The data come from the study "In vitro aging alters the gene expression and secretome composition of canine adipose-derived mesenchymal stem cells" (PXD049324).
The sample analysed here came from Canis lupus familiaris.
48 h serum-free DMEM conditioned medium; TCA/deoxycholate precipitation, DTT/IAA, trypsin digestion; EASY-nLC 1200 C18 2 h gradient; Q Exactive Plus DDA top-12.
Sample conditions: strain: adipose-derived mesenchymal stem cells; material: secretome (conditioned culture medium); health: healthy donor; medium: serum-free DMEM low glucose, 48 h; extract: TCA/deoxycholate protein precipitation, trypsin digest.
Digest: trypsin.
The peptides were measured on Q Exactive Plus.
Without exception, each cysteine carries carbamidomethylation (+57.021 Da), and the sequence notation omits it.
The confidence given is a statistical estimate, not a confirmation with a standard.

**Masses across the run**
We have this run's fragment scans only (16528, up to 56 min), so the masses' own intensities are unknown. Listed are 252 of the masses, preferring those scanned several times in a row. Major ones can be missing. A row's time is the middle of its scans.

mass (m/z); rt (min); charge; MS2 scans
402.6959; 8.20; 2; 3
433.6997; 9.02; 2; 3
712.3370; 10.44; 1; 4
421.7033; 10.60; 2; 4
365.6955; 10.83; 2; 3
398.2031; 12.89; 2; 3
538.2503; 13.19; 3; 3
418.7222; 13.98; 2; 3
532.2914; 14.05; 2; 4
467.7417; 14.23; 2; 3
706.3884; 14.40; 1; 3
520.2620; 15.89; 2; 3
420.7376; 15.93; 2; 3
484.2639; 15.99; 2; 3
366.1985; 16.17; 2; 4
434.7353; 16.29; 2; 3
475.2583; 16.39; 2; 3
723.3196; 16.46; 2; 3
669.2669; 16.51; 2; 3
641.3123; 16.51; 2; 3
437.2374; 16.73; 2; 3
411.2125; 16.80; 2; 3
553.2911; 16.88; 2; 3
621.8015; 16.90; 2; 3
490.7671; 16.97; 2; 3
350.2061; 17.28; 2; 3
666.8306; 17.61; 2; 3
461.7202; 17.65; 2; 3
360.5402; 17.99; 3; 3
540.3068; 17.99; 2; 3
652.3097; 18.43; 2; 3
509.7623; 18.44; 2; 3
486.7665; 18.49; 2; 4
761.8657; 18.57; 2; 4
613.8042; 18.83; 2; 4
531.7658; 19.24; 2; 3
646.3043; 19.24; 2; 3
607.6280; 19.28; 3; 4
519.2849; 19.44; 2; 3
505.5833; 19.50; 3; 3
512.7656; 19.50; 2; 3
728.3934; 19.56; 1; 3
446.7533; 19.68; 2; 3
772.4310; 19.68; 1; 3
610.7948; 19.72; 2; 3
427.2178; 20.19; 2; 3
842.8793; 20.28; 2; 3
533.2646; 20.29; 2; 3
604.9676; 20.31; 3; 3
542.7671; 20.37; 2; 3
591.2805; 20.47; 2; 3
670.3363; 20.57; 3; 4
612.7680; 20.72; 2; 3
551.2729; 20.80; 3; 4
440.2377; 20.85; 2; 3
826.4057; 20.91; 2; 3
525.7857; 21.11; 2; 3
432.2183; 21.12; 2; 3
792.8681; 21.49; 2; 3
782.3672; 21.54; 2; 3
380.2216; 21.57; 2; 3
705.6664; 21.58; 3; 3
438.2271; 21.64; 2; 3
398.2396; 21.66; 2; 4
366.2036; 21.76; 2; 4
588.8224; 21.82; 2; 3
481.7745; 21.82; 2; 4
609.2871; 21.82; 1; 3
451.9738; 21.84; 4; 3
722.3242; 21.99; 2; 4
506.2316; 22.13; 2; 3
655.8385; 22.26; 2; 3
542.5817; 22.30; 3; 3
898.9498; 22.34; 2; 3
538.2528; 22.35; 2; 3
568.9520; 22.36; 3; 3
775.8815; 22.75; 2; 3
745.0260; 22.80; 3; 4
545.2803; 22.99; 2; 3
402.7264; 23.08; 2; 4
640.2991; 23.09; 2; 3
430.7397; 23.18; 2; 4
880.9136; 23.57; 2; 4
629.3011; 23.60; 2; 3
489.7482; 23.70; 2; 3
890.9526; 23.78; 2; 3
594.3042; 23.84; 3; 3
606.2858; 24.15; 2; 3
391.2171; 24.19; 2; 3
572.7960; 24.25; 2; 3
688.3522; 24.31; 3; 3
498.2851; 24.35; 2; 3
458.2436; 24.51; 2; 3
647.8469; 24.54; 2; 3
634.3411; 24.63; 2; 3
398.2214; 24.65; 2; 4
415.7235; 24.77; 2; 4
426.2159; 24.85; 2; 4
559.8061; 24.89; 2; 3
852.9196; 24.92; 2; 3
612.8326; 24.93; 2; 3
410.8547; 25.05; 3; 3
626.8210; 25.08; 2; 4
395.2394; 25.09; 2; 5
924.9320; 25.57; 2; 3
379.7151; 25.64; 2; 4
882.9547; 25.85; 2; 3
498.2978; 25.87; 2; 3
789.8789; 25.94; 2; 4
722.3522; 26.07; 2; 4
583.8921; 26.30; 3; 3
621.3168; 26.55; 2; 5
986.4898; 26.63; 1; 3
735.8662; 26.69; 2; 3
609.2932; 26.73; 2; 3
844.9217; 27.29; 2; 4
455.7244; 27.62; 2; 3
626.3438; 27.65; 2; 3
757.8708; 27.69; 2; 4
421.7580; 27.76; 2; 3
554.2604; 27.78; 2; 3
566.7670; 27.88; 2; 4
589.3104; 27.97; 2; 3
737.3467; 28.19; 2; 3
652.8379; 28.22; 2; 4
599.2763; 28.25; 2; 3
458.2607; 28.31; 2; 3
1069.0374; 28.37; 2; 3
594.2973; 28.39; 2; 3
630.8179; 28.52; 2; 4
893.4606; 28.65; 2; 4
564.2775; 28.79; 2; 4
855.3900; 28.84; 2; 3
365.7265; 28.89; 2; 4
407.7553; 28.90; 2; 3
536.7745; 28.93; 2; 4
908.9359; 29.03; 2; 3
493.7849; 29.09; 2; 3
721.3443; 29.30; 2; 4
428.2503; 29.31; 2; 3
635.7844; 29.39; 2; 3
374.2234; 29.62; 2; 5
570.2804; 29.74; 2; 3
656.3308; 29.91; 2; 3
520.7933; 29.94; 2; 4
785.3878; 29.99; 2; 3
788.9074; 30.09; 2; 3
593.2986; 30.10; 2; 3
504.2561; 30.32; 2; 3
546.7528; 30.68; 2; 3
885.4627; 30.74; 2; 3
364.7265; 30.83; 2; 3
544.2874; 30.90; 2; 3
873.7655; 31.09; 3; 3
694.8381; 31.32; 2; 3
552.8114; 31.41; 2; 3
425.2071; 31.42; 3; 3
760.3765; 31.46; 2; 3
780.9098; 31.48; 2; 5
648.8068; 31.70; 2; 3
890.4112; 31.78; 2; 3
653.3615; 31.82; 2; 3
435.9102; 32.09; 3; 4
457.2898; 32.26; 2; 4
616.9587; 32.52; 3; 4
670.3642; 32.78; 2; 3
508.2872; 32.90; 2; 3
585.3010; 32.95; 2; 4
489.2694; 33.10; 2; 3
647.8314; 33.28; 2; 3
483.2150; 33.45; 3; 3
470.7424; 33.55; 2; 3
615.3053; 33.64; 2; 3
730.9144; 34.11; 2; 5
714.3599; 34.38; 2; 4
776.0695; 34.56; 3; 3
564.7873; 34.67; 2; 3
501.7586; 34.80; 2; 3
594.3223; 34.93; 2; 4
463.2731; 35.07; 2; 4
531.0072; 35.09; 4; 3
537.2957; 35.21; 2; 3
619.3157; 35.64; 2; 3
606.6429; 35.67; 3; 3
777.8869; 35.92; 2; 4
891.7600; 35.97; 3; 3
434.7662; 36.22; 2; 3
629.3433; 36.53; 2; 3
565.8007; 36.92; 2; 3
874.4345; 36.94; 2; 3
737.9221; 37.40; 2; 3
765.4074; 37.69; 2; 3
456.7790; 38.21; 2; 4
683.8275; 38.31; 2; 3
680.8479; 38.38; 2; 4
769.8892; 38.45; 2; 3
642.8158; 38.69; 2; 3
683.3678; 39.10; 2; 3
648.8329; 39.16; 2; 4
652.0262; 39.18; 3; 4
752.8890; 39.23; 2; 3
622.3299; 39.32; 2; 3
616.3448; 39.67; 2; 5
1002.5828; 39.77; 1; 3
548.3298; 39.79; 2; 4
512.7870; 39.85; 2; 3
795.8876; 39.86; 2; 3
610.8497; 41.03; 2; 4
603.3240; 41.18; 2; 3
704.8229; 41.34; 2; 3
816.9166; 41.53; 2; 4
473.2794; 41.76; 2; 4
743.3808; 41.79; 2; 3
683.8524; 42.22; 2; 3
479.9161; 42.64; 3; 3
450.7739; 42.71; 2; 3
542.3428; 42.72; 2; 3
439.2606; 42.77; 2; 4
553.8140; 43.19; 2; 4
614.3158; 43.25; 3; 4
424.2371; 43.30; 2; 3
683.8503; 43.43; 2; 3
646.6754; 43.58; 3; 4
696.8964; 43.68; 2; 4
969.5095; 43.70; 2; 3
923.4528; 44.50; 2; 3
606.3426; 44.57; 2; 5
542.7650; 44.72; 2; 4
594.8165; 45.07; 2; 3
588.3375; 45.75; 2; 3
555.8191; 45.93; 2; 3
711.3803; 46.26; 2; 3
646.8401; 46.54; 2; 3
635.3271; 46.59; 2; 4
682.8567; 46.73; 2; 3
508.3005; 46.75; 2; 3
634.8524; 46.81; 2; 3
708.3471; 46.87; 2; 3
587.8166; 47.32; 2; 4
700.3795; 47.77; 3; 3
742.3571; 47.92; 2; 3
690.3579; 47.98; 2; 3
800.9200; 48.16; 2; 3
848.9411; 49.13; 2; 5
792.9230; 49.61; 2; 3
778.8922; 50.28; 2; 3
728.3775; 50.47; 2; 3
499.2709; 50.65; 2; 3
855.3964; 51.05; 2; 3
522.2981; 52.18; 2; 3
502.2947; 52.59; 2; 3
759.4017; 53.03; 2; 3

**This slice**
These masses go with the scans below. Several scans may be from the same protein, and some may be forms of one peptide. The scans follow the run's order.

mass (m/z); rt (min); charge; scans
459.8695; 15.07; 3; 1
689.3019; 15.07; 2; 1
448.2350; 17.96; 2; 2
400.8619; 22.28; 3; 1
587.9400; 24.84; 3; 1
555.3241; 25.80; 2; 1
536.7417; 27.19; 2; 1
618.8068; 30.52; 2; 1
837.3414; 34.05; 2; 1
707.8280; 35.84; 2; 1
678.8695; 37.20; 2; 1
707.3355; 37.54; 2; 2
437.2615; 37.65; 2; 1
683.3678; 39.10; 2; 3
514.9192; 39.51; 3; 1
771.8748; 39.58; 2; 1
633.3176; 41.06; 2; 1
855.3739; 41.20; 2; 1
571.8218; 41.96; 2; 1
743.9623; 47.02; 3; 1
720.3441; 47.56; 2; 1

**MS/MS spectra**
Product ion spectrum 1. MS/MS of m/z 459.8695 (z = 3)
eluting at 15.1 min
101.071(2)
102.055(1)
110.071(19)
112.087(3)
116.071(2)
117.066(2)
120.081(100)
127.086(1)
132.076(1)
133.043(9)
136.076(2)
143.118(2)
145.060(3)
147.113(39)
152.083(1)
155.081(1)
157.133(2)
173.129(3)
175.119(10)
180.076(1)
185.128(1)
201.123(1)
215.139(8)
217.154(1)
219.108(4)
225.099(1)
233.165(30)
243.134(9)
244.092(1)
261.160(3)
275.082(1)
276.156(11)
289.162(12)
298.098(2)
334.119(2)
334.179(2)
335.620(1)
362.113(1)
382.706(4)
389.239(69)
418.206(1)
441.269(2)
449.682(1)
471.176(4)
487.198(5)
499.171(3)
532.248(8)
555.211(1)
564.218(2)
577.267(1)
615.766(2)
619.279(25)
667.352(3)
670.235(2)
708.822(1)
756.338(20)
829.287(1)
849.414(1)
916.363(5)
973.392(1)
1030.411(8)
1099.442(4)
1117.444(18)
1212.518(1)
Putative IDs:
- FLSGGCHSNENR 99%
Matched peaks: imm(F) 120.081; a2 233.165; y5 619.279; y6 756.338; imm(H) 110.071; y10 1117.444; y2 289.162; y1 175.119; imm(C(cam)) 133.043; y4 532.248; y9 1030.411; y7 916.363; y8++ 487.198; y10-H2O 1099.442; b2 261.160; int SG 145.060; int CHSN 499.171; int LS-CO 173.129; imm(R-NH3) 112.087; int SG-CO 117.066; int CH 298.098; y11++ 615.766; y3 418.206; int SGGC 362.113; int HS 225.099; imm(E) 102.055; y11-H2O 1212.518; int LS 201.123; int NE 244.092; int GGC 275.082; y8 973.392; y7-H2O++ 449.682

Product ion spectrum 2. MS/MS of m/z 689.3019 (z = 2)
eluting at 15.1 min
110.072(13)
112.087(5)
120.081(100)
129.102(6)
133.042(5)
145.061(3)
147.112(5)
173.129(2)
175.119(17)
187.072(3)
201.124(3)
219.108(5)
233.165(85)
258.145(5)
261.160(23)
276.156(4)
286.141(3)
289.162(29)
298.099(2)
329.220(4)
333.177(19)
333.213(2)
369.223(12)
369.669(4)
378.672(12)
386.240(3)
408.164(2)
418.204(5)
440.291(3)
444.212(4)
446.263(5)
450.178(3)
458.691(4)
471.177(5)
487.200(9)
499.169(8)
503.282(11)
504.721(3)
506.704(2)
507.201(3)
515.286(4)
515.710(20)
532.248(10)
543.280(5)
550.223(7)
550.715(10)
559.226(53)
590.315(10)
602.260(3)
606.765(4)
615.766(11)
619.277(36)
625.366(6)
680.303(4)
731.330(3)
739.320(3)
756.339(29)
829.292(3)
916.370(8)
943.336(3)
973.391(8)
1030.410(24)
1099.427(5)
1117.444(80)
Same neutral mass as scan 1, at another charge and at about the same time. Shared peaks include that scan's y5, y6, y7, y8, y8++, y9, y10 and y11++.
Putative IDs:
- FLSGGCHSNENR 99%
Matched peaks: imm(F) 120.081; a2 233.165; y10 1117.444; y10++ 559.226; y5 619.277; y2 289.162; y6 756.339; y9 1030.410; b2 261.160; y9++ 515.710; y1 175.119; imm(H) 110.072; y6++ 378.672; y11++ 615.766; y4 532.248; y10-NH3++ 550.715; y8++ 487.200; int CHSN 499.169; y8 973.391; y7 916.370; y10-H2O++ 550.223; int LSG 258.145; y10-H2O 1099.427; imm(R-NH3) 112.087; imm(C(cam)) 133.042; y3 418.204; prec-H2O++ 680.303; y7++ 458.691; y11-H2O++ 606.765; y6-H2O++ 369.669; y7-NH3++ 450.178; int LS 201.124; int SG 145.061; y9-NH3++ 507.201; int LS-CO 173.129; int CH 298.099; y9-H2O++ 506.704

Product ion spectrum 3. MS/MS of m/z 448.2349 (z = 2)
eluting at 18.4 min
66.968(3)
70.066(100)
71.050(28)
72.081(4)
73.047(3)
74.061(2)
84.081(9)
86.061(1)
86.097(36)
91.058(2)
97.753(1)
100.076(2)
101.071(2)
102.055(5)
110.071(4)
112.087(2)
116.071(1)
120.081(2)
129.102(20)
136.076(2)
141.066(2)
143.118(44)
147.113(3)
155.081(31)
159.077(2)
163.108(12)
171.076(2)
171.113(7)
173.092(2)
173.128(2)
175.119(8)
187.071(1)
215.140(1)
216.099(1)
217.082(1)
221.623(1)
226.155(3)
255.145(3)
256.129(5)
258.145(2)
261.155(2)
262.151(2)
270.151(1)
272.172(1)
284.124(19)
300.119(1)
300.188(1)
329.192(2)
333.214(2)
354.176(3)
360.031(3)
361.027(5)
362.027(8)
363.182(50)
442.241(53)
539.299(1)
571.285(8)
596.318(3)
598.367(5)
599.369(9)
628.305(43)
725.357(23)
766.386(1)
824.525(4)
Putative IDs: unidentified

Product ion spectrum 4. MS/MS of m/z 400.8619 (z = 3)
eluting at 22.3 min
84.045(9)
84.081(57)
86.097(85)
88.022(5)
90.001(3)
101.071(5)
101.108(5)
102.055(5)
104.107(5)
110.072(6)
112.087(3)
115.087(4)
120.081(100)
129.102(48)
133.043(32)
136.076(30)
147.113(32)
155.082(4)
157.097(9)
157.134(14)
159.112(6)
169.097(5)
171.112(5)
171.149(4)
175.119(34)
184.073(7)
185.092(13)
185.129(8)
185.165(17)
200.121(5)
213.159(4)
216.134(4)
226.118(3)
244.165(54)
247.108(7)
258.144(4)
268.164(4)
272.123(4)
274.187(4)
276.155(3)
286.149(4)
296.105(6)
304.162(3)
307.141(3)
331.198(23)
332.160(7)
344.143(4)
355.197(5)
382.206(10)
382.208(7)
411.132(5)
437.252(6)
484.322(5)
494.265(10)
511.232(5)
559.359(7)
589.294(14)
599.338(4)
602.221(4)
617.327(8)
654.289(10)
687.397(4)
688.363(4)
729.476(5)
Putative IDs:
- KSPSFCYSPK 99%
Matched peaks: imm(F) 120.081; imm(K-NH3) 84.081; y2 244.165; y1-H2O 129.102; imm(C(cam)) 133.043; y1 147.113; imm(Y) 136.076; y3 331.198; y4 494.265; y5 654.289; b3++ 157.097; b4-H2O 382.208; int PSF 332.160; a1 101.108; int CYS 411.132; b2 216.134; int SPS 272.123

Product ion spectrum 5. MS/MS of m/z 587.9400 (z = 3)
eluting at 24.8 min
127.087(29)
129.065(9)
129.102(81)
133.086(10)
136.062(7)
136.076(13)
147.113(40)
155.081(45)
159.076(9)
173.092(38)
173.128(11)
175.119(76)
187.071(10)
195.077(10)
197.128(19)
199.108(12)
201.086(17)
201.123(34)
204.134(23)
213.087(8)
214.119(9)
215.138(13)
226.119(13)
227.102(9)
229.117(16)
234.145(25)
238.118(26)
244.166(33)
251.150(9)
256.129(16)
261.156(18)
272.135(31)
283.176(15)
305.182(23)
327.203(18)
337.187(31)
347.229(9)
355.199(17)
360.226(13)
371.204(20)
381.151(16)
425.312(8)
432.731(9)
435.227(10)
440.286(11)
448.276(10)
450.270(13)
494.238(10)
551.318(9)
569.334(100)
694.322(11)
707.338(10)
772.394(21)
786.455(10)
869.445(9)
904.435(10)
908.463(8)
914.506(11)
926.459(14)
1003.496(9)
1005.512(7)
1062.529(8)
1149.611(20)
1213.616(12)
Putative IDs:
- AEDQHLVEM(ox)EDTLSK via the M+1 peak 80%
Matched peaks: y1-H2O 129.102; y1 147.113; a2 173.092; y2 234.145; b2 201.086; b6 694.322; y4 448.276; y9-CH4SO 1003.496; y3 347.229

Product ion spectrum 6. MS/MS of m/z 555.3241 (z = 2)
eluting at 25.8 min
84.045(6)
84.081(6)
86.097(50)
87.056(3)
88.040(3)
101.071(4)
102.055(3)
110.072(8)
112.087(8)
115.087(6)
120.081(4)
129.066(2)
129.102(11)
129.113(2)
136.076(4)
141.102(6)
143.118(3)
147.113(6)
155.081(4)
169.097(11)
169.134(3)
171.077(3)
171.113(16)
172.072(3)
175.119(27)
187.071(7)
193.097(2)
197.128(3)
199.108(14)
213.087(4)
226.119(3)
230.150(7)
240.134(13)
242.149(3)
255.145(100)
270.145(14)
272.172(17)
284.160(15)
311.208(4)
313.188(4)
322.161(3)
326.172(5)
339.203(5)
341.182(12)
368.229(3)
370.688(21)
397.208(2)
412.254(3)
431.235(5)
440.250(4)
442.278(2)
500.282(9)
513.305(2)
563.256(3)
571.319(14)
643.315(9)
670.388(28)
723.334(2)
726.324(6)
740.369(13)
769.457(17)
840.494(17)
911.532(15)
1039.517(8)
Putative IDs:
- TPAAVVAPVER 90%
Matched peaks: y6 670.388; y1 175.119; y8 840.494; y7 769.457; a2 171.113; y9 911.532; b3 270.145; b2 199.108; y5 571.319; int PAA 240.134; b4 341.182; y4 500.282; imm(R-NH3) 112.087; imm(E-H2O) 84.045; int PVE 326.172; int PAAV 339.203; b5 440.250; a4 313.188; imm(E) 102.055; a5 412.254; a3 242.149; imm(R) 129.113; int APVE 397.208

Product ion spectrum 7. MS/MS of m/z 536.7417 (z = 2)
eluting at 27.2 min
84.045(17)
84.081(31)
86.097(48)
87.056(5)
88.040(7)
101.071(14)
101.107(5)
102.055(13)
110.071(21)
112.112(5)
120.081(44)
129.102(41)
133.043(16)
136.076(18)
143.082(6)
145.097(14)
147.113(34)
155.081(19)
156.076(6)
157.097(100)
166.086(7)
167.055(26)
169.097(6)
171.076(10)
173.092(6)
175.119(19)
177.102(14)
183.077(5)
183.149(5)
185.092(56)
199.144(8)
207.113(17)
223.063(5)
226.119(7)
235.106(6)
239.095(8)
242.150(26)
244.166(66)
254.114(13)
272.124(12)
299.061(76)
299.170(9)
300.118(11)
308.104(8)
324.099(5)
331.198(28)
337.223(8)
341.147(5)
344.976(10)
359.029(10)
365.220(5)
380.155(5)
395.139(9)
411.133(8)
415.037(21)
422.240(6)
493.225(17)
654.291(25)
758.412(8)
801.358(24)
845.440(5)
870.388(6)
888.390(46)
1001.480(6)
Compared with scan 4, this peptide measures about 128.10 Da lighter. The peaks in common include scan 4's y1, y2, y3 and y5.
Putative IDs:
- SPSFCYSPK 99%
Matched peaks: a2 157.097; y2 244.166; b2 185.092; y7 888.390; imm(F) 120.081; y1-H2O 129.102; y1 147.113; imm(K-NH3) 84.081; y3 331.198; y5 654.291; y6 801.358; imm(Y) 136.076; y8++ 493.225; int SF-CO 207.113; imm(C(cam)) 133.043; b3-H2O 254.114; b3 272.124; int SFC 395.139; int FC 308.104; int CYS 411.133; int SF 235.106; y7-H2O 870.388; imm(K) 101.107; int CY 324.099

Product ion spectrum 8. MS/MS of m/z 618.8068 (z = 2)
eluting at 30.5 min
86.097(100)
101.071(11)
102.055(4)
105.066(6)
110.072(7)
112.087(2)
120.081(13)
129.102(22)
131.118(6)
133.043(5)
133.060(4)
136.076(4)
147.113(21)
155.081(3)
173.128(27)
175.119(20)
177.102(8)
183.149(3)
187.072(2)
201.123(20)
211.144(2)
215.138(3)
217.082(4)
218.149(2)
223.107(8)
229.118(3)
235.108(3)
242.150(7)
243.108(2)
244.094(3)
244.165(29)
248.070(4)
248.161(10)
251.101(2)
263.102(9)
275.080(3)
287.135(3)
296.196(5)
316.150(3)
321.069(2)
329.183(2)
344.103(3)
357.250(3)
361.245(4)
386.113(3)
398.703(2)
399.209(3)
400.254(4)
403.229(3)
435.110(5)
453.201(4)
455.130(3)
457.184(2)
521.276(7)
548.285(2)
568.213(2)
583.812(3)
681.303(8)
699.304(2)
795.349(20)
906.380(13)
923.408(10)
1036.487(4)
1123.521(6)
Putative IDs:
- LSLQNCCLTK 99%
Matched peaks: imm(L/I) 86.097; a2 173.128; y1-H2O 129.102; y1 147.113; y6 795.349; b2 201.123; y7-NH3 906.380; imm(Q) 101.071; y7 923.408; y2 248.161; y5 681.303; int LQ 242.150; y4 521.276; y9 1123.521; int NCC 435.110; imm(C(cam)) 133.043; b3-H2O 296.196; y8 1036.487; y3 361.245; y7-H2O++ 453.201; int NC 275.080; int LT 215.138; int CC 321.069; int QN 243.108; int SLQ 329.183

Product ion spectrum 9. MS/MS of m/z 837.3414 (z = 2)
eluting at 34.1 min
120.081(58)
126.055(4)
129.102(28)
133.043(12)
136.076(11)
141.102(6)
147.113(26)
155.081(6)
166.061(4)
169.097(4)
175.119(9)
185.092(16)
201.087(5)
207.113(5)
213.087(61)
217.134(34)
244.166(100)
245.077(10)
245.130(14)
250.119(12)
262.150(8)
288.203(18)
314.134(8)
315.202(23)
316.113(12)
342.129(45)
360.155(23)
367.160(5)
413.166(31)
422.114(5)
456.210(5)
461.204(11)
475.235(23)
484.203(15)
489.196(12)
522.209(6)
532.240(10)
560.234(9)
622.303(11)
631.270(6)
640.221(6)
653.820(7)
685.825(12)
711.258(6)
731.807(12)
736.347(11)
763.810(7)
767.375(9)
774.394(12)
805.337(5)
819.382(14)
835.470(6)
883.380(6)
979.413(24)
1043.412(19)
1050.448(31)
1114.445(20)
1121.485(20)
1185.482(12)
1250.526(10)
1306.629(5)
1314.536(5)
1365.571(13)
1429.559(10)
Putative IDs:
- FPDEAACM(ox)NFCAPK 99%
Matched peaks: y2 244.166; int PD 213.087; imm(F) 120.081; int PDE 342.129; a2 217.134; int PDEA 413.166; y9-CH4SO 1050.448; y1-H2O 129.102; y1 147.113; y8-CH4SO 979.413; b3 360.155; y4 475.235; y3 315.202; y9 1114.445; y10-CH4SO 1121.485; y8 1043.412; int PD-CO 185.092; int PDEAA 484.203; y7-CH4SO 819.382; b2 245.130; y10 1185.482; int DEA 316.113; b4 489.196; imm(C(cam)) 133.043; y13-CH4SO++ 731.807; y6 736.347; y5 622.303; a4 461.204; y12 1429.559; a5 532.240; int DE 245.077; y11-CH4SO 1250.526; b5 560.234; y13++ 763.810; b6 631.270; int AP-CO 141.102; y8++ 522.209; y7 883.380; y11 1314.536; int CM(ox)N 422.114; int EA 201.087; int AP 169.097

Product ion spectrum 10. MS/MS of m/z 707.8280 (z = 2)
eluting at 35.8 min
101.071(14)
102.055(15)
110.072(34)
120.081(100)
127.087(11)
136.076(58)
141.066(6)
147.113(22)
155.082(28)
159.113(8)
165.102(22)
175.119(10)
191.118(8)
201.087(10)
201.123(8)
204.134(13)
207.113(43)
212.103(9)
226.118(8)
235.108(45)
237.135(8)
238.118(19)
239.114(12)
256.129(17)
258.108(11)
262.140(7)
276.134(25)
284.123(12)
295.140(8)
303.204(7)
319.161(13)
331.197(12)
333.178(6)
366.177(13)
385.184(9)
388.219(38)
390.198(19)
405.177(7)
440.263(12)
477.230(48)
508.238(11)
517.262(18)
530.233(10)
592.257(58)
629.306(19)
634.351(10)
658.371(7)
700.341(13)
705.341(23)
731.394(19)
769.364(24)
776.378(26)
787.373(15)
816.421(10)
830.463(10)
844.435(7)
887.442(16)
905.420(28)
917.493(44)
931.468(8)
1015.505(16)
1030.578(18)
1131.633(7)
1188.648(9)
Putative IDs:
- YAFQEALN(deam)SAGDK 99%
Matched peaks: imm(F) 120.081; y6 592.257; imm(Y) 136.076; y5 477.230; b2 235.108; a2 207.113; y9 905.420; y8 776.378; int FQ 276.134; y7 705.341; y1 147.113; y4 390.198; imm(E) 102.055; imm(Q) 101.071; y3 319.161; int QE 258.108; y10-H2O++ 508.238; int EA 201.087; int FQE 405.177; y2 262.140

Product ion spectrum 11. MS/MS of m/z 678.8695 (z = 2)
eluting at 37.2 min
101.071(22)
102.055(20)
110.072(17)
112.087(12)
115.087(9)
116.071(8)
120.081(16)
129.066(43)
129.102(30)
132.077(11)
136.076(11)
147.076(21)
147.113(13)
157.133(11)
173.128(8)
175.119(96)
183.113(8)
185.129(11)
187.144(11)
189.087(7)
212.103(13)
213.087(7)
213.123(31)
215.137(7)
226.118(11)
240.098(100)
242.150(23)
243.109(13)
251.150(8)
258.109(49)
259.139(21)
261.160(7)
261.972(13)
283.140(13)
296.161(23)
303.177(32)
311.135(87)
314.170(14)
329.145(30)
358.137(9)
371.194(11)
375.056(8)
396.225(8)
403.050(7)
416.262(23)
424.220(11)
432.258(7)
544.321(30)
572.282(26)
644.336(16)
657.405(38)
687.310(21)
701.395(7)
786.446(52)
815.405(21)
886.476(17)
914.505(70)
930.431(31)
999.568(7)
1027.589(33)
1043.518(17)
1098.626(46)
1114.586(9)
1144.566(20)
Putative IDs:
- EQALQELQLQR via the M+1 peak 99%
Matched peaks: b2-H2O 240.098; y1 175.119; b3-H2O 311.135; y7 914.505; y6 786.446; b2 258.109; y9 1098.626; y5 657.405; y8 1027.589; y2 303.177; y4 544.321; b3 329.145; y3 416.262; int LQ 242.150; imm(Q) 101.071; a1 102.055; imm(R-NH3) 112.087; int AL 185.129; int LQE 371.194; b4-H2O 424.220; int AL-CO 157.133

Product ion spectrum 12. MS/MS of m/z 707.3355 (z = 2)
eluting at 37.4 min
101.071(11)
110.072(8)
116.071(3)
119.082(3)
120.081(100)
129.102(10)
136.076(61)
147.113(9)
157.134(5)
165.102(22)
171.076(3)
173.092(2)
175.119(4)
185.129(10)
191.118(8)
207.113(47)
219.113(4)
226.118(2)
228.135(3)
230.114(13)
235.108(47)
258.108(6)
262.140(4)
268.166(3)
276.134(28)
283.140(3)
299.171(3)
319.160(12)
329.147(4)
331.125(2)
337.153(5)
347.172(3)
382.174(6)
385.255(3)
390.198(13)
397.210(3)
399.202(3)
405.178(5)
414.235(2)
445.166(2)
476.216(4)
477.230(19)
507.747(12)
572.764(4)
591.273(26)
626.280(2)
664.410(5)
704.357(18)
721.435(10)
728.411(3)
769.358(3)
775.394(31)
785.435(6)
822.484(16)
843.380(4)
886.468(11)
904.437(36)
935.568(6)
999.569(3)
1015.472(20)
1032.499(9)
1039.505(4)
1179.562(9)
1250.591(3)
Against scan 10, this peptide measures about 0.98 Da lighter. Shared peaks include scan 10's b2, y1, y2, y3, y4 and y5. Moved by the same mass: that scan's y6 to 591.273, y7 to 704.357, y8 to 775.394, y9 to 904.437.
Putative IDs:
- YAFQEALNSAGDK 99%
Matched peaks: imm(F) 120.081; imm(Y) 136.076; a2 207.113; b2 235.108; y9 904.437; y8 775.394; int FQ 276.134; y6 591.273; y10-NH3 1015.472; y5 477.230; y7 704.357; y4 390.198; int QE-CO 230.114; y3 319.160; y10-H2O++ 507.747; imm(Q) 101.071; y1-H2O 129.102; y1 147.113; y11 1179.562; y10 1032.499; int AF-CO 191.118; int QE 258.108; b3 382.174; int FQE 405.178; y2 262.140; int AF 219.113; int QEA 329.147; int AFQE 476.216; int LN 228.135; y12 1250.591; int ALN 299.171; int AFQ 347.172; int SAGD 331.125
Probably co-isolated: LATQLTGPVM(ox)PIR (2+, m/z 706.90): y1 175.119; b2 185.129; y3 385.255; b4 414.235; y6 728.411; y7 785.435; y9 999.569

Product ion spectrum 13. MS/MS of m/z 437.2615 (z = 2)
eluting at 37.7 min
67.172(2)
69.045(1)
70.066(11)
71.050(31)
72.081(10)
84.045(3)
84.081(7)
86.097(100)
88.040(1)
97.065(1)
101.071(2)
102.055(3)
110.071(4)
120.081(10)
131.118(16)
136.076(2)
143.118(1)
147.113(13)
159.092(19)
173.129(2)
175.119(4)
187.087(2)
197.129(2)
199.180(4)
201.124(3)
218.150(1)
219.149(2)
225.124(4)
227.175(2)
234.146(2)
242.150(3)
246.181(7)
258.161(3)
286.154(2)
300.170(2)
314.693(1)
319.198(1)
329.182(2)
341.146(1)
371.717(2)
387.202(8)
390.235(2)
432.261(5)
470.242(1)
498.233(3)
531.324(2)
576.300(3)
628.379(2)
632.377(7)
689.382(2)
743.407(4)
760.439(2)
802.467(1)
Putative IDs:
- LQSLWVK 80%
Matched peaks: imm(L/I) 86.097; imm(W) 159.092; y1 147.113; imm(V) 72.081; int SLW 387.202; imm(K-NH3) 84.081; y2 246.181; y5 632.377; y3 432.261; y6-NH3 743.407; b2-NH3 225.124; int SL 201.124; b2 242.150; imm(Q-NH3) 84.045; int WV-CO 258.161; imm(Q) 101.071; b3 329.182; y6 760.439; y6-H2O++ 371.717; int SL-CO 173.129; int WV 286.154; int LW 300.170

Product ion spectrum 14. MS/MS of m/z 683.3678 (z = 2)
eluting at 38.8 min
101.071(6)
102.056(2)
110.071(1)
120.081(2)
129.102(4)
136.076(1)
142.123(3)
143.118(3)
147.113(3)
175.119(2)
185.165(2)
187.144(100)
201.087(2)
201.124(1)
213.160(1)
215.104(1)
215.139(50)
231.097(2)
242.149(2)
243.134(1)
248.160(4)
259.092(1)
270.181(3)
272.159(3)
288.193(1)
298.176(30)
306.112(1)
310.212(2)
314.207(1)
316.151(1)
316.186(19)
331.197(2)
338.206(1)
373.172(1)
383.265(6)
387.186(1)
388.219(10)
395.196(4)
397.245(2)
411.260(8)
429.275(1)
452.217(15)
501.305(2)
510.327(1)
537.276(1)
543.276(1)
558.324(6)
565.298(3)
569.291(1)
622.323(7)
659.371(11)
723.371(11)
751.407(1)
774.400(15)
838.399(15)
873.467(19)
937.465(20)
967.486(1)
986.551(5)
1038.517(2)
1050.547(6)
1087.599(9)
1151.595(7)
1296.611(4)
Putative IDs:
- TLTLVDTGIGM(ox)TK 50%
- TLTIVDTGIGM(ox)TK 50%
These differ only by I and L, which have the same mass.
Matched peaks (top candidate): a2 187.144; b2 215.139; b3-H2O 298.176; y9 937.465; y9-CH4SO 873.467; b3 316.186; y8 838.399; y4 452.217; y8-CH4SO 774.400; y7 723.371; y7-CH4SO 659.371; y4-CH4SO 388.219; y11-CH4SO 1087.599; b4-H2O 411.260; y6 622.323; y11 1151.595; y6-CH4SO 558.324; y10 1050.547; y10-CH4SO 986.551; y2 248.160; y1-H2O 129.102; y3 395.196; int TGI 272.159; y5 565.298; y1 147.113; y3-CH4SO 331.197; y5-CH4SO 501.305; int LV-CO 185.165; int TLV 314.207; int GM(ox)T 306.112; int DTGI 387.186; int VD 215.104; int VDTG 373.172; a3 288.193; b5-H2O 510.327; int VDT 316.151; int LV 213.160; b4 429.275

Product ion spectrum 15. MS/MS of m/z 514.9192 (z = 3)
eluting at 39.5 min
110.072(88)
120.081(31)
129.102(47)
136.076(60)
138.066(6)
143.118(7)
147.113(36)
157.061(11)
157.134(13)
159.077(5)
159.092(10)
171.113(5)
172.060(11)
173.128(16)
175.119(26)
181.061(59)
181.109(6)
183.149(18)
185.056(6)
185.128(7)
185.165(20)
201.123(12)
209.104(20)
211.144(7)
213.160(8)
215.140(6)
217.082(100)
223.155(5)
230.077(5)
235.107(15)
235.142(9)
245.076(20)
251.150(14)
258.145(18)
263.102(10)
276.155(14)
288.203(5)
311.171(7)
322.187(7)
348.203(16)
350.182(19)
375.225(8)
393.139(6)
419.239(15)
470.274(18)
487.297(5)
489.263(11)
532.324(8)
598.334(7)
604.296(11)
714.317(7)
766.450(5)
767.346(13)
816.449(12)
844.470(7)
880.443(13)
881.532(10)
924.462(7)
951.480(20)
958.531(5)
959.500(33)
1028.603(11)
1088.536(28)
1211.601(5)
Putative IDs:
- DEPLHALYDNVEK 99%
Matched peaks: a2 217.082; imm(H) 110.072; imm(Y) 136.076; y1-H2O 129.102; y1 147.113; y9 1088.536; b2 245.076; int HA 209.104; y8 951.480; int PL-CO 183.149; y2-H2O 258.145; int PLH 348.203; int PLHA 419.239; y2 276.155; int LH 251.150; y6 767.346; y7 880.443; int AL-CO 157.134; y5 604.296; y4 489.263; int PLHAL 532.324; y3 375.225; int LHA 322.187; int PL 211.144; int AL 185.128; int YDN 393.139; int HA-CO 181.109; int DN 230.077; int LH-CO 223.155

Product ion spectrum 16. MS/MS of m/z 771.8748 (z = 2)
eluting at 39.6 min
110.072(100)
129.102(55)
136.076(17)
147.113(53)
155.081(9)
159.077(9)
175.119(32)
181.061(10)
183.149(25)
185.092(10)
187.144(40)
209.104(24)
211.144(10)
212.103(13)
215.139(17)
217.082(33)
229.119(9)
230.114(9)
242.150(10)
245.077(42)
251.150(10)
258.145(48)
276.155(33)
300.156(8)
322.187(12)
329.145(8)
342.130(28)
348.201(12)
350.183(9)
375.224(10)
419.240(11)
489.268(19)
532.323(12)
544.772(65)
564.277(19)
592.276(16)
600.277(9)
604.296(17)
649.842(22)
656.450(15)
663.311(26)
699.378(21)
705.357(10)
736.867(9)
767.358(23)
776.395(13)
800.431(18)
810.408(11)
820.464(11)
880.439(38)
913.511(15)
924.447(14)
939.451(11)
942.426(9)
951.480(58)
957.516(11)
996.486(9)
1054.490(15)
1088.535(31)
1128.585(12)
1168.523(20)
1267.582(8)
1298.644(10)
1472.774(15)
The same neutral mass as scan 15, at another charge and at about the same time. Recurring here: that scan's y2, y3, y4, y5, y6, y7, y8 and y9.
Putative IDs:
- DEPLHALYDNVEK 99%
Matched peaks: imm(H) 110.072; y9++ 544.772; y8 951.480; y1-H2O 129.102; y1 147.113; y2-H2O 258.145; b2 245.077; y7 880.439; y2 276.155; a2 217.082; y9 1088.535; b3 342.130; b6 663.311; int PL-CO 183.149; int HA 209.104; y6 767.358; y11++ 649.842; b10 1168.523; y4 489.268; a5 564.277; imm(Y) 136.076; y5 604.296; b5 592.276; b9 1054.490; b7 776.395; int PLH 348.201; int LHA 322.187; int PLHAL 532.323; b8 939.451; int PLHA 419.240; int PL 211.144; y12-H2O++ 705.357; y3 375.224; int LH 251.150; int VE 229.119; b11 1267.582; int DNV 329.145

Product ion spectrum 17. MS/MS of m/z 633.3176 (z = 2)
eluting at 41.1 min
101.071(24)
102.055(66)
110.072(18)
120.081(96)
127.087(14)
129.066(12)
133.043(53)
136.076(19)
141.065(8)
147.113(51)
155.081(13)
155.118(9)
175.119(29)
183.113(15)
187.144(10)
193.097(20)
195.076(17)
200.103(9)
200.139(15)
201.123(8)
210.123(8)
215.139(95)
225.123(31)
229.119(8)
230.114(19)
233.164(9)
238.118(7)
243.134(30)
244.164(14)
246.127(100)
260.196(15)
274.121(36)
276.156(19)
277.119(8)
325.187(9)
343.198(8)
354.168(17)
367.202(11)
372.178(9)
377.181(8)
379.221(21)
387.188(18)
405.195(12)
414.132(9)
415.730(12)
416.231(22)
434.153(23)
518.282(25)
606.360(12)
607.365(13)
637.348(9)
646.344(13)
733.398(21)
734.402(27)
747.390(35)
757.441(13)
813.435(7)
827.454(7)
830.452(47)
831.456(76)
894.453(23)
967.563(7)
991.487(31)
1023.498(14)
Putative IDs:
- ELEFTQLEEK 99%
Matched peaks: imm(F) 120.081; a2 215.139; a1 102.055; y1 147.113; y6 747.390; b2-H2O 225.123; b2 243.134; y4 518.282; imm(Q) 101.071; y7 894.453; y2 276.156; y3-H2O 387.188; b3-H2O 354.168; y8 1023.498; y5 646.344; y3 405.195; int TQL-H2O 325.187; b3 372.178; int FTQ 377.181; int TQL 343.198

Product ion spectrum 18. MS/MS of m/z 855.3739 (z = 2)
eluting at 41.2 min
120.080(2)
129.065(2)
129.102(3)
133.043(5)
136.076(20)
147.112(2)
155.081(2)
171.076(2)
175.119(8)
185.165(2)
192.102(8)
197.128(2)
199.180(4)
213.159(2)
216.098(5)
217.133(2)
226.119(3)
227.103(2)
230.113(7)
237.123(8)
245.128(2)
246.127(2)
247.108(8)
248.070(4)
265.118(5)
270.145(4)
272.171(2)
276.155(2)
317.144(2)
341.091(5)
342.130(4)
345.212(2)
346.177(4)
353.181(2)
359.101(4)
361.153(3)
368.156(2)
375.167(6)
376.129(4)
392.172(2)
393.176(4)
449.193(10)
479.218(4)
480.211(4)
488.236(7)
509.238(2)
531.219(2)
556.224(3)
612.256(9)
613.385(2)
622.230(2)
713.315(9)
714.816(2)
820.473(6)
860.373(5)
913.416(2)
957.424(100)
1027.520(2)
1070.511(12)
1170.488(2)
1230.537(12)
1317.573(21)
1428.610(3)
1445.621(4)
Putative IDs:
- YTQSCLPFTYGGCR 99%
Matched peaks: y8 957.424; y11 1317.573; imm(Y) 136.076; y10 1230.537; y9 1070.511; y4 449.193; y5 612.256; a2 237.123; y1 175.119; b2-H2O 247.108; int TQ 230.113; b3-H2O 375.167; b2 265.118; int QS 216.098; imm(C(cam)) 133.043; y7 860.373; y12 1445.621; b3 393.176; b4 480.211; int QSC 376.129; int SC 248.070; y8++ 479.218; int PFT 346.177; int SCL 361.153; y12-NH3 1428.610; y3 392.172; int PF 245.128; int PF-CO 217.133; imm(F) 120.080; int TQS 317.144; int PFTY 509.238; b5-H2O 622.230

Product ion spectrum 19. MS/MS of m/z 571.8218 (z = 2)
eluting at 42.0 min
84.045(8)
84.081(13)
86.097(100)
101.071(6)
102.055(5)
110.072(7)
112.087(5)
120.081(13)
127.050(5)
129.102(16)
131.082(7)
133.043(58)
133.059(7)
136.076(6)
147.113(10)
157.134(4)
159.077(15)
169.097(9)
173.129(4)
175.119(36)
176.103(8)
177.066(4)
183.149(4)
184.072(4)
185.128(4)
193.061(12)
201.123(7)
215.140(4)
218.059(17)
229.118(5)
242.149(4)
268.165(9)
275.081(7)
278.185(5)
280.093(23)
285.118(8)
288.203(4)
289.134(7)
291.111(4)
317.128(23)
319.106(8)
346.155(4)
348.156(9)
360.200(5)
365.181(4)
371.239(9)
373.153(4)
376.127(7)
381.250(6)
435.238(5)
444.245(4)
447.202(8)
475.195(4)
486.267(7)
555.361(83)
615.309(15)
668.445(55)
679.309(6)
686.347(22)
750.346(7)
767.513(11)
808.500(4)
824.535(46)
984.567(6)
Putative IDs:
- TGCGVLPAVLR 99%
Matched peaks: imm(L/I) 86.097; y5 555.361; imm(C(cam)) 133.043; y6 668.445; y8 824.535; y1 175.119; int CGV 317.128; int GC 218.059; b2 159.077; y7 767.513; int PA 169.097; int PAV 268.165; b3 319.106; a5 447.202; int GCG 275.081; b4 376.127; a2 131.082; y9 984.567; int VLPA 381.250; y5++ 278.185; imm(R-NH3) 112.087; y2 288.203; b5 475.195; a3 291.111

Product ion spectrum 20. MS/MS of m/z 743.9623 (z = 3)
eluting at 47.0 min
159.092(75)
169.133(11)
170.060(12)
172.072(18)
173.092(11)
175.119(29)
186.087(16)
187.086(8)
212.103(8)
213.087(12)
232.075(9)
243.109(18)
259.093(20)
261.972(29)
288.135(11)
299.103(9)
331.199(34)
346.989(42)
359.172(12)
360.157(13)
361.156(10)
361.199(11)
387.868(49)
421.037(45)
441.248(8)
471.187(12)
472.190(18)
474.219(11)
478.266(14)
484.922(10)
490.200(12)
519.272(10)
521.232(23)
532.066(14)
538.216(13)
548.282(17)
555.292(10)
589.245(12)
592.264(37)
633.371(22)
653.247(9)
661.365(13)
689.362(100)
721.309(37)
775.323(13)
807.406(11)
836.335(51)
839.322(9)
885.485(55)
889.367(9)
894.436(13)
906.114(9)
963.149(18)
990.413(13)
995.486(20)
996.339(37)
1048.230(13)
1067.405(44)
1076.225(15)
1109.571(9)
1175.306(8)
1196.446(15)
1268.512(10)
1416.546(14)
Putative IDs:
- GNANNFETWEACDEACWR 99%
Matched peaks: imm(W) 159.092; y6 836.335; y8 1067.405; y5 721.309; y4 592.264; y1 175.119; y3 521.232; b2 172.072; b3 243.109; y9 1196.446; b5 471.187; y2 361.199; y5++ 361.156

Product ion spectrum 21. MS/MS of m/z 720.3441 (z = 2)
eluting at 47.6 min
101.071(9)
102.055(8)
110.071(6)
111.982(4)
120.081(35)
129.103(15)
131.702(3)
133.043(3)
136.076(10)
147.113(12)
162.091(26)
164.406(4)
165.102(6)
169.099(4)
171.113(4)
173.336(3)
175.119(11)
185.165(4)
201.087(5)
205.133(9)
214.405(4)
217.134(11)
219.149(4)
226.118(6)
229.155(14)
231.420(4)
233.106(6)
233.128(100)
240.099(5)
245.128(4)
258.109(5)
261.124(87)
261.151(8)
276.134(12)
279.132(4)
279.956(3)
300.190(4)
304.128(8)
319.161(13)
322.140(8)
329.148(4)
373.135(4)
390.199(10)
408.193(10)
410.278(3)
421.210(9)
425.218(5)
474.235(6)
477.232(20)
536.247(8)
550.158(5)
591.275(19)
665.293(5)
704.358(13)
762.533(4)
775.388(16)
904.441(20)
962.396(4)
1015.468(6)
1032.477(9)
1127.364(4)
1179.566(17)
Relative to scan 12, this peptide measures about 26.02 Da heavier. Shared peaks include scan 12's y3, y4, y5, y6, y7, y8, y9 and y11. Shifted by that mass: scan 12's b2 to 261.124, b3 to 408.193.
Putative IDs:
- (+26)-YAFQEALNSAGDK 85%
Matched peaks: a2 233.128; b2 261.124; imm(F) 120.081; a1 162.091; y5 477.232; y9 904.441; y6 591.275; y11 1179.566; y8 775.388; y1-H2O 129.103; y3 319.161; y7 704.358; y1 147.113; int FQ 276.134; b3 408.193; imm(Y) 136.076; y4 390.199; imm(Q) 101.071; b4 536.247; imm(E) 102.055; y10-NH3 1015.468; int QE-H2O 240.099; b5 665.293; int EA 201.087; int QE 258.109; int QEA 329.148

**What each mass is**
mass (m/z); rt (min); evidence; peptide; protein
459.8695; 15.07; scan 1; FLSGGCHSNENR; TFPI2
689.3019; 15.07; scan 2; FLSGGCHSNENR; TFPI2
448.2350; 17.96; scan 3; no label; -
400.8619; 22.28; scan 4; KSPSFCYSPK; TFPI2
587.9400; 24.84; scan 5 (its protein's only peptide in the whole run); AEDQHLVEM(ox)EDTLSK via the M+1 peak (uncertain); CLIP1, if the peptide is right (rests on one peptide)
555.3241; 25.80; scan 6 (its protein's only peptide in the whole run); TPAAVVAPVER; CLIP1 (rests on one peptide)
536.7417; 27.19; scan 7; SPSFCYSPK; TFPI2
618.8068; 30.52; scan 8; LSLQNCCLTK; RNH1
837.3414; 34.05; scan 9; FPDEAACM(ox)NFCAPK; TFPI2
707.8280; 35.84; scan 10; YAFQEALN(deam)SAGDK; Thioredoxin (A0A8C0N3X1)
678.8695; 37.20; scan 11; EQALQELQLQR via the M+1 peak; EEA1
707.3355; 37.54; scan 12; YAFQEALNSAGDK; Thioredoxin (A0A8C0N3X1)
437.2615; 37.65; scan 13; LQSLWVK (uncertain); RNH1, if the peptide is right
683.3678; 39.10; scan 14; TLTLVDTGIGM(ox)TK (I or L uncertain); HSP90AA1
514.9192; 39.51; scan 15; DEPLHALYDNVEK; ASNS
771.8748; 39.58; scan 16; DEPLHALYDNVEK; ASNS
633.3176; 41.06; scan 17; ELEFTQLEEK; EEA1
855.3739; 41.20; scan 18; YTQSCLPFTYGGCR; TFPI2
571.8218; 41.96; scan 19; TGCGVLPAVLR; RNH1
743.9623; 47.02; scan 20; GNANNFETWEACDEACWR; TFPI2
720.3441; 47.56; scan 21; (+26)-YAFQEALNSAGDK; Thioredoxin (A0A8C0N3X1)

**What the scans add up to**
- Scans 1, 2, 4, 7, 9, 18 and 20: 6 peptides of Tissue factor pathway inhibitor (TFPI2, A0A8C0S961). These scans cover residues 58-89 and 125-160 of its 235 residues.
- Scans 8 and 19: 2 peptides of Ribonuclease/angiogenin inhibitor 1 (RNH1, A0A8C0TL53). These scans cover residues 194-214 of its 565 residues. Scan 13 may belong here too.
- Scans 11 and 17: 2 peptides of Early endosome antigen 1 (EEA1, A0A8C0NIL9). These scans cover residues 356-365 and 788-798 of its 1452 residues.